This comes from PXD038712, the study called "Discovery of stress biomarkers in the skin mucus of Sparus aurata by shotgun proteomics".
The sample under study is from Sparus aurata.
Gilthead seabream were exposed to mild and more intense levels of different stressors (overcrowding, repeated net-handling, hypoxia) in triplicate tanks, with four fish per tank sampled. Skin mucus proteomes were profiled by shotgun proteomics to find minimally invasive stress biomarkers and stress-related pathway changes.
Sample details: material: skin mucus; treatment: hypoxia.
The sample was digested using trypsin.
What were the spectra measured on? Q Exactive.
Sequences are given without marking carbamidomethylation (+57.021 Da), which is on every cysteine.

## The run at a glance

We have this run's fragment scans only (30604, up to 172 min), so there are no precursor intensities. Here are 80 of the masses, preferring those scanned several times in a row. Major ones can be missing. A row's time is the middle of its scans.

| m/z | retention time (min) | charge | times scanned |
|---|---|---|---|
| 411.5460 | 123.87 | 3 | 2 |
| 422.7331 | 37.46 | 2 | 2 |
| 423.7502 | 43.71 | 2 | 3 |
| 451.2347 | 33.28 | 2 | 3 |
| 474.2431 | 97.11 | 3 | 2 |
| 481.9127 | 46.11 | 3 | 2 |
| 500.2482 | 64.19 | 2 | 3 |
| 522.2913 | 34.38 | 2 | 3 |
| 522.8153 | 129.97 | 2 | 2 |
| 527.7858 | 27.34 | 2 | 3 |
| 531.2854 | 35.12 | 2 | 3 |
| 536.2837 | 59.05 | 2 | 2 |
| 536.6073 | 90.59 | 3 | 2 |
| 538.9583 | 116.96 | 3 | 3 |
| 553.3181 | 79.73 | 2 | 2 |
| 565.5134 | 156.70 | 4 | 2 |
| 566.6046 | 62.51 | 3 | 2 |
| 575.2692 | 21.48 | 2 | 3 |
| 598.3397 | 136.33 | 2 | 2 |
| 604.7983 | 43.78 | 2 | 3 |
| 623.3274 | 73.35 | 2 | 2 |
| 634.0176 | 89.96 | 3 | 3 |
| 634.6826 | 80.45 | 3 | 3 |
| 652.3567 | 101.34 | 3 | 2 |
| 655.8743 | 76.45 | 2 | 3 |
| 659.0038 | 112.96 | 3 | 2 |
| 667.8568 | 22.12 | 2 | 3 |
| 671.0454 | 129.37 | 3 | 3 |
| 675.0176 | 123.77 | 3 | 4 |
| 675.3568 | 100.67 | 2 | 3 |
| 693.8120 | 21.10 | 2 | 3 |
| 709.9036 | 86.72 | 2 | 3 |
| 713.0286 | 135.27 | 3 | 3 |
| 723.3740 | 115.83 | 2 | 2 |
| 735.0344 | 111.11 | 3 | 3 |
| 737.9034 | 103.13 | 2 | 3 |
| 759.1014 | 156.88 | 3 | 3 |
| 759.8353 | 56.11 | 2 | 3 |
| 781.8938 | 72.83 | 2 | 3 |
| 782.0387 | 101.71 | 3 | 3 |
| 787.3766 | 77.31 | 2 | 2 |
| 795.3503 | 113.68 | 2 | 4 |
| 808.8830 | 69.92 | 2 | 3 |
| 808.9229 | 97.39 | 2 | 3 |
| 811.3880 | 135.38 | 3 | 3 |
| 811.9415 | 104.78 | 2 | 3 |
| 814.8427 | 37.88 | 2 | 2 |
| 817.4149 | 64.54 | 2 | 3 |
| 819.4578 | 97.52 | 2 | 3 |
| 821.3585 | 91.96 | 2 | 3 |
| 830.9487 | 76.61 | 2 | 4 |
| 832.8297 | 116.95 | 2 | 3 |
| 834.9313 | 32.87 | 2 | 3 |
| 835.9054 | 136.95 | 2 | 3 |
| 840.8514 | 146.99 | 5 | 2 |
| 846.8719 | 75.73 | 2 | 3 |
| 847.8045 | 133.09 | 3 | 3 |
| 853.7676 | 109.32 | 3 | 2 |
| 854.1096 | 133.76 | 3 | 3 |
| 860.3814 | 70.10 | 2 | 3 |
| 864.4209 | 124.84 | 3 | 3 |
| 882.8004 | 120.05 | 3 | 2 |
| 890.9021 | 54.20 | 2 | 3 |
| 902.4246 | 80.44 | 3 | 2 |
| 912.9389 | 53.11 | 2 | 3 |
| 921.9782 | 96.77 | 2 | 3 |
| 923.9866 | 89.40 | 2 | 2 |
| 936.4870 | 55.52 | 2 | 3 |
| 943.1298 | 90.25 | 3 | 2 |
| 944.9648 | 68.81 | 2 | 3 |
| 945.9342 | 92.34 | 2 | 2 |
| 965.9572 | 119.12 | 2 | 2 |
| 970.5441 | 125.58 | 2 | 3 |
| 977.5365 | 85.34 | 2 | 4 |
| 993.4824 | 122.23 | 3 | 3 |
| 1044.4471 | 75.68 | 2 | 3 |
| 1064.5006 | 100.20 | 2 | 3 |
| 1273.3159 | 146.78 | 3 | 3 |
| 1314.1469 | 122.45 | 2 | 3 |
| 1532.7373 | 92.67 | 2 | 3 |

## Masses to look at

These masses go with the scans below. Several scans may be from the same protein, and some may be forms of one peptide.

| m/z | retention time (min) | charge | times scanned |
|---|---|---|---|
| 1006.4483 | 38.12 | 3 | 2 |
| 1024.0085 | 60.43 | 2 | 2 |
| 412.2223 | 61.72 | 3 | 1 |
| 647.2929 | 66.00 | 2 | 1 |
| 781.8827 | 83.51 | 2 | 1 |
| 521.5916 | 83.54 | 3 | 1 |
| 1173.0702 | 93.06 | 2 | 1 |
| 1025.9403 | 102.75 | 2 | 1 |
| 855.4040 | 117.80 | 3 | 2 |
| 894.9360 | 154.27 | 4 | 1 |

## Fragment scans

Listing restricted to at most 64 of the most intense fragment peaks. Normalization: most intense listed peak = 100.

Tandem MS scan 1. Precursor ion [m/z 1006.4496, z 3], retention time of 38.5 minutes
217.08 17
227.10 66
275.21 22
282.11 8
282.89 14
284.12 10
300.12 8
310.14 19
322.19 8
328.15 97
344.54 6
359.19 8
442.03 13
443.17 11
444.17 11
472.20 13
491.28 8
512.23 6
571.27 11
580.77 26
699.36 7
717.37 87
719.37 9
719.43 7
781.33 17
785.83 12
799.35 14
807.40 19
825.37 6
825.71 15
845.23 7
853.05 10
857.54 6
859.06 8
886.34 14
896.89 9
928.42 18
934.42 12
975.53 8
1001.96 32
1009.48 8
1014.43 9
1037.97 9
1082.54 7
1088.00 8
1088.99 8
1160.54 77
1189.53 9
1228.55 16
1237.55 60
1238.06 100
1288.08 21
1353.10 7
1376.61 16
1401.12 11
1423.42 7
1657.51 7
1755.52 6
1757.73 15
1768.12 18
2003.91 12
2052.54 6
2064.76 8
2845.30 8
Ions assigned: 275.21: y2, 491.28: y4, 717.37: y6, 359.19: y6++, 1160.54: y11, 580.77: y11++, 1376.61: y13, 896.89: y17++, 1001.96: y19++, 1088.00: y21++, 1237.55: y24++, 1288.08: y25++, 1401.12: y27++, 934.42: y27+++, 217.08: b2, 443.17: b4, 699.36: y6-H2O, 1228.55: y24-H2O++, 282.11: internal-PSD-H2O, 300.12: internal-PSD, 310.14: internal-PET-H2O, 328.15: internal-PET, 444.17: internal-PSSGD, 472.20: internal-PSDTA, 512.23: internal-PETPS, 571.27: internal-PETDK, 1238.06: y24++ isotope
Rank 1: SEPETPSDTAPISNSQSEPSSGDPETDKK
Match probability: 90%
Not ruled out: none in contention
Source protein: Eukaryotic translation initiation factor 2A (EIF2A, A0A671TG11)

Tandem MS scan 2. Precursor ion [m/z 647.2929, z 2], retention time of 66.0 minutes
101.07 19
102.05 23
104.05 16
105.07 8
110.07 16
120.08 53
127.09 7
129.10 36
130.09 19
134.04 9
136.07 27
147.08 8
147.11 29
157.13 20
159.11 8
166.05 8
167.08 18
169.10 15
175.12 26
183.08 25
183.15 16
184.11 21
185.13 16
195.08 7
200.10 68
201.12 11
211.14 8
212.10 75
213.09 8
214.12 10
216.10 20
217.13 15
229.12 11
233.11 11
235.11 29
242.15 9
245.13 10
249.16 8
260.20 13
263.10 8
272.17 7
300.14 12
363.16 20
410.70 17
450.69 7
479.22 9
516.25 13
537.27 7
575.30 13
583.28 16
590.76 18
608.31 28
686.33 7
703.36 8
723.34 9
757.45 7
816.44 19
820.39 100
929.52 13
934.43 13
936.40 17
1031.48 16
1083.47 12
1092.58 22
Ions assigned: 175.12: y1, 537.27: y4, 608.31: y5, 723.34: y6, 820.39: y7, 410.70: y7++, 934.43: y8, 1031.48: y9, 516.25: y9++, 263.10: b2, 235.11: a2, 101.07: Imm-Q, 120.08: Imm-F, 136.07: Imm-Y
Rank 1: DFPNPDAAQYR
Match probability: 90%
Not ruled out: none in contention
Source protein: Nucleoporin 205 (NUP205, A0A671U7X7)
Likely co-fragmented peptide: AQYIIQGEELK/2 at m/z 646.35, with 147.11: y1, 200.10: b2, 260.20: y2, 363.16: b3, 575.30: y5, 703.36: y6, 816.44: y7, 929.52: y8, 1092.58: y9

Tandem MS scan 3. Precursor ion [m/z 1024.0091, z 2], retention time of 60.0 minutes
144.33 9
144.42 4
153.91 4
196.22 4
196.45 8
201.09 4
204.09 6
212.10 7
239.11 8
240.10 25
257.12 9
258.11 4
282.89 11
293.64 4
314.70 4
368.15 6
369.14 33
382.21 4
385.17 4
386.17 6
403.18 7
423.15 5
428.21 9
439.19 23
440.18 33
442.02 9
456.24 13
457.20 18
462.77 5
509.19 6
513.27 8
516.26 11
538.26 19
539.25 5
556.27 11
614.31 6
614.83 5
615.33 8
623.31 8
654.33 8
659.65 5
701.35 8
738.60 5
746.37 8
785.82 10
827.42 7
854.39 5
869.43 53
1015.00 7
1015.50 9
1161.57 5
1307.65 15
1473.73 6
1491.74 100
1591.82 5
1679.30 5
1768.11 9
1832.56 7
Ions assigned: 456.24: y4, 513.27: y5, 614.31: y6, 701.35: y7, 869.43: y9, 1307.65: y13, 654.33: y13++, 1491.74: y15, 746.37: y15++, 257.12: b2, 386.17: b3, 457.20: b4, 556.27: b5, 1473.73: y15-H2O, 239.11: b2-H2O, 240.10: b2-NH3, 368.15: b3-H2O, 369.14: b3-NH3, 439.19: b4-H2O, 440.18: b4-NH3, 538.26: b5-H2O, 539.25: b5-NH3, 1015.00: p-H2O++, 201.09: internal-EA, 212.10: internal-PN, 258.11: internal-QE, 428.21: internal-QEAV, 623.31: internal-PSPNNL, 1015.50: p-H2O++ isotope
Rank 1: QQEAVPSPNNLPASTGPPDK
Match probability: 99%
Not ruled out: none in contention
Source protein: Serine/threonine-protein phosphatase (LOC115592682, A0A671XG56)

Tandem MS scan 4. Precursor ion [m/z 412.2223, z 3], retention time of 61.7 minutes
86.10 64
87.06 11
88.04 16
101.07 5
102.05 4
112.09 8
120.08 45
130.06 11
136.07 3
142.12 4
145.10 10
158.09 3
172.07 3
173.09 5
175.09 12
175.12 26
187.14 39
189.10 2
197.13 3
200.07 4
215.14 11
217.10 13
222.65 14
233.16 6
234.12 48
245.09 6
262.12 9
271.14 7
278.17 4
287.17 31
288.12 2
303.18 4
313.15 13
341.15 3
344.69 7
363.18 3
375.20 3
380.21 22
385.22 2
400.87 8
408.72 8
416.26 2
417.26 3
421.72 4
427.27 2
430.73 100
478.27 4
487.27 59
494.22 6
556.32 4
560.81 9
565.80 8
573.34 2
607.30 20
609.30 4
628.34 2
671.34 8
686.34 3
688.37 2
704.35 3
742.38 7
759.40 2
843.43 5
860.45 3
Ions assigned: nothing assigned
Rank 1: none found

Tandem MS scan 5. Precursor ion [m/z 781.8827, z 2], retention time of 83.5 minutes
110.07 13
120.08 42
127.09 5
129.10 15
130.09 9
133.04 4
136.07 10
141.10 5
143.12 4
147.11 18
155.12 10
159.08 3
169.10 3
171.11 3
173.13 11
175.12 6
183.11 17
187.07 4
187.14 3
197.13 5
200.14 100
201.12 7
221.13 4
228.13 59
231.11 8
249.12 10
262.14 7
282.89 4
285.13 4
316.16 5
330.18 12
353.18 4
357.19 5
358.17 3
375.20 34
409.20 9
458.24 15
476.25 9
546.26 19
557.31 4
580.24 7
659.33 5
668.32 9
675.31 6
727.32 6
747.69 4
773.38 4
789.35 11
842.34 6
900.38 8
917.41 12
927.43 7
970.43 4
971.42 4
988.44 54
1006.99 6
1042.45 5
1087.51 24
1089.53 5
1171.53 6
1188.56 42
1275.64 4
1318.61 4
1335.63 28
Ions assigned: 147.11: y1, 262.14: y2, 409.20: y3, 546.26: y4, 675.31: y5, 789.35: y6, 917.41: y7, 988.44: y8, 1087.51: y9, 1188.56: y10, 1335.63: y11, 668.32: y11++, 228.13: b2, 375.20: b3, 476.25: b4, 129.10: y1-H2O, 130.09: y1-NH3, 900.38: y7-NH3, 970.43: y8-H2O, 971.42: y8-NH3, 1171.53: y10-NH3, 357.19: b3-H2O, 358.17: b3-NH3, 458.24: b4-H2O, 557.31: b5-H2O, 200.14: a2, 143.12: internal-VA-CO, 171.11: internal-VA, 173.13: internal-TV-CO, 183.11: internal-TV-H2O, 201.12: internal-TV, 221.13: internal-FT-CO, 231.11: internal-FT-H2O, 249.12: internal-FT, 285.13: internal-HF, 110.07: Imm-H, 120.08: Imm-F
Rank 1: NLFTVAQNEHFDK
Match probability: 99%
Not ruled out: none in contention
Source protein: Sulfotransferase (LOC115596269, A0A671YQA9)

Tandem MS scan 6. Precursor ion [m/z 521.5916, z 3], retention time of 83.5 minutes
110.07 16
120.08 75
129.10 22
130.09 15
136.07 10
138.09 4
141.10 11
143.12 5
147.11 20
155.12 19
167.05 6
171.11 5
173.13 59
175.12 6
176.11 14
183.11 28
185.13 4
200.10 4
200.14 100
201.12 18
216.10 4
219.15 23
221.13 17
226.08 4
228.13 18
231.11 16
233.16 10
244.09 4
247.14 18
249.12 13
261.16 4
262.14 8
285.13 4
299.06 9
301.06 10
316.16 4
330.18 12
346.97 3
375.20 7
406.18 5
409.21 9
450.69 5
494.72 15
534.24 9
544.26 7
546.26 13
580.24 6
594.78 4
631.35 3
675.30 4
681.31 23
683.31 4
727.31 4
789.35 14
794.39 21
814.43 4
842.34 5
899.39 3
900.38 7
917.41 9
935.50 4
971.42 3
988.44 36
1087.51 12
Same neutral mass as scan 5, at another charge and at about the same time. Recurring here: that scan's y2, y3, y4, y5, y6, y7, y8 and y9.
Ions assigned: 147.11: y1, 262.14: y2, 409.21: y3, 546.26: y4, 675.30: y5, 789.35: y6, 917.41: y7, 988.44: y8, 494.72: y8++, 1087.51: y9, 544.26: y9++, 594.78: y10++, 228.13: b2, 375.20: b3, 129.10: y1-H2O, 130.09: y1-NH3, 899.39: y7-H2O, 900.38: y7-NH3, 450.69: y7-NH3++, 971.42: y8-NH3, 200.14: a2, 143.12: internal-VA-CO, 171.11: internal-VA, 173.13: internal-TV-CO, 183.11: internal-TV-H2O, 200.10: internal-AQ, 201.12: internal-TV, 216.10: internal-NE-CO, 221.13: internal-FT-CO, 226.08: internal-NE-H2O, 231.11: internal-FT-H2O, 233.16: internal-LF-CO, 244.09: internal-NE, 249.12: internal-FT, 261.16: internal-LF, 285.13: internal-HF, 110.07: Imm-H, 120.08: Imm-F
Rank 1: NLFTVAQNEHFDK
Match probability: 99%
Not ruled out: none in contention
Source protein: Sulfotransferase (LOC115596269, A0A671YQA9)

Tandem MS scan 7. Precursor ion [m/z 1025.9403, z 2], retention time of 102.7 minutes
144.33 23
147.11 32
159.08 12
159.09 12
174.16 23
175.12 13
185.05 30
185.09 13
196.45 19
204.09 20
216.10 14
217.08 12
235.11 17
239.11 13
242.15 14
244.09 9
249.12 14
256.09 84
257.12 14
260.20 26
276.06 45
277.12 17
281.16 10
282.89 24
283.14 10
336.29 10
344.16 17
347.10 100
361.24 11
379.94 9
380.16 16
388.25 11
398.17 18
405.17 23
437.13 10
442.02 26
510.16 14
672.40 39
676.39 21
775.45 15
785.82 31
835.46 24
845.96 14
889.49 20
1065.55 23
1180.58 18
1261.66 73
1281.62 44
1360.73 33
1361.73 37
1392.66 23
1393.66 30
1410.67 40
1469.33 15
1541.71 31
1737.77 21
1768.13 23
Ions assigned: 147.11: y1, 260.20: y2, 388.25: y3, 672.40: y6, 835.46: y7, 1065.55: y9, 1180.58: y10, 1281.62: y11, 1410.67: y12, 1541.71: y13, 276.06: b2, 347.10: b3, 510.16: b4, 1392.66: y12-H2O, 1393.66: y12-H2O isotope
Rank 1: DCAYMETDTEYGNLQLK
Match probability: 99%
Not ruled out: none in contention
Source protein: protein-tyrosine-phosphatase (PTPN6, A0A671WLW3)

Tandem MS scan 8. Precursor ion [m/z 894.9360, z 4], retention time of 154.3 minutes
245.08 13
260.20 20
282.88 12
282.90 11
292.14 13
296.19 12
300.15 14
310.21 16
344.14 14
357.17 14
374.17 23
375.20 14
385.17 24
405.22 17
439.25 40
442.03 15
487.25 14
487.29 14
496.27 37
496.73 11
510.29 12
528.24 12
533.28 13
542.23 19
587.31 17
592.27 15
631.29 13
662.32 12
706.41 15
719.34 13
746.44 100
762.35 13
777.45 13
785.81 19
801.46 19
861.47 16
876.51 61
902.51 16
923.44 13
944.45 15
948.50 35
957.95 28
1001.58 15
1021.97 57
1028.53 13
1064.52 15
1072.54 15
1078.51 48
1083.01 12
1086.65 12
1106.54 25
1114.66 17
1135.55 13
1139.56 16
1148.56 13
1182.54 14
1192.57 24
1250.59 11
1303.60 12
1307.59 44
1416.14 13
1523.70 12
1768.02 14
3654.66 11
Ions assigned: nothing assigned
Rank 1: no confident match

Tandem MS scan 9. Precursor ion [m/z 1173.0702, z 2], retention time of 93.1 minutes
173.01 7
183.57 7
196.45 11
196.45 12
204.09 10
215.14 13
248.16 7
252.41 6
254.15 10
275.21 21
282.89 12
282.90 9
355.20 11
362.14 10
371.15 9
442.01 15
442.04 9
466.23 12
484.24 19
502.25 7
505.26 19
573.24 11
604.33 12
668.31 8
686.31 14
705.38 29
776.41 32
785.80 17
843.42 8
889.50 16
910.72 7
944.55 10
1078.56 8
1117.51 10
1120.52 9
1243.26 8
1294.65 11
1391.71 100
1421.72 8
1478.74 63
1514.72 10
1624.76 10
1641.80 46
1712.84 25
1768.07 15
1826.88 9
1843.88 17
Ions assigned: 275.21: y2, 505.26: y4, 604.33: y5, 705.38: y6, 776.41: y7, 889.50: y8, 1294.65: y12, 1391.71: y13, 1478.74: y14, 1641.80: y15, 1712.84: y16, 1843.88: y17, 502.25: b5, 1624.76: y15-NH3, 254.15: b3-H2O, 355.20: b4-H2O, 484.24: b5-H2O, 686.31: b7-H2O, 215.14: internal-TI, 362.14: internal-TEM
Rank 1: GTITEMAYSPNGAYLATVDDKK
Match probability: 99%
Not ruled out: none in contention
Source protein: WD repeat domain 1 (WDR1, A0A671UFW9)

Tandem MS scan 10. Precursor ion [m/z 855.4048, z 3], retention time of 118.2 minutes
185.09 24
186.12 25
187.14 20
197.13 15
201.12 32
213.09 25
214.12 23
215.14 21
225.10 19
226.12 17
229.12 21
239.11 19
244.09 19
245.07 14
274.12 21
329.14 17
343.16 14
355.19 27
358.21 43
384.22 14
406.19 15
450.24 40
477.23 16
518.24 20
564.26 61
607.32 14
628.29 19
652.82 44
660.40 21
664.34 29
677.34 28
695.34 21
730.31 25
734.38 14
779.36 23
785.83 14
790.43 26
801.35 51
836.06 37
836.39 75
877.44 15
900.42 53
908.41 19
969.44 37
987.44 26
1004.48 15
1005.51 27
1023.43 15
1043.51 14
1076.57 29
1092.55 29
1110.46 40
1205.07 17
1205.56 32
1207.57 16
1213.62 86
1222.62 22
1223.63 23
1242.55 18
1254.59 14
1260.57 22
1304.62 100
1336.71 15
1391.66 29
Ions assigned: 406.19: y4, 477.23: y5, 564.26: y6, 677.34: y7, 790.43: y8, 1005.51: y10, 1092.55: y11, 1207.57: y12, 1304.62: y13, 652.82: y13++, 1391.66: y14, 225.10: b2, 730.31: b7, 801.35: b8, 900.42: b9, 987.44: b10, 1260.57: b12, 274.12: y6-NH3++, 969.44: b10-H2O, 1242.55: b12-H2O, 343.16: internal-N(+0.98)GGI, 628.29: internal-PDSSQL
Rank 1: SHN(+0.98)GGIYAVSWSPDSSQLISASGDK
Match probability: 90%
Not ruled out: none in contention
Source protein: WD repeat domain 1 (WDR1, A0A671UFW9)

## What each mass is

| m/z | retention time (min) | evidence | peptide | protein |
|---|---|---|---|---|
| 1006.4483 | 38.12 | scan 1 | SEPETPSDTAPISNSQSEPSSGDPETDKK | EIF2A |
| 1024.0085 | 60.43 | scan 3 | QQEAVPSPNNLPASTGPPDK | Serine/threonine-protein phosphatase (A0A671XG56) |
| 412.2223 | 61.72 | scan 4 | unknown | - |
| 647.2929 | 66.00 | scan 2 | DFPNPDAAQYR | NUP205 |
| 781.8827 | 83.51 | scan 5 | NLFTVAQNEHFDK | Sulfotransferase (A0A671YQA9) |
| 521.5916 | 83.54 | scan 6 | NLFTVAQNEHFDK | Sulfotransferase (A0A671YQA9) |
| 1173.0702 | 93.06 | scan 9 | GTITEMAYSPNGAYLATVDDKK | WDR1 |
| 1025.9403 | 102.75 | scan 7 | DCAYMETDTEYGNLQLK | PTPN6 |
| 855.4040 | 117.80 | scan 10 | SHN(+0.98)GGIYAVSWSPDSSQLISASGDK | WDR1 |
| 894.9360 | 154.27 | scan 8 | unknown | - |

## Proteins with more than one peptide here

- Scans 9 and 10: 2 peptides of WD repeat domain 1 (WDR1, A0A671UFW9). These scans cover residues 231-255 and 490-511 of its 602 residues.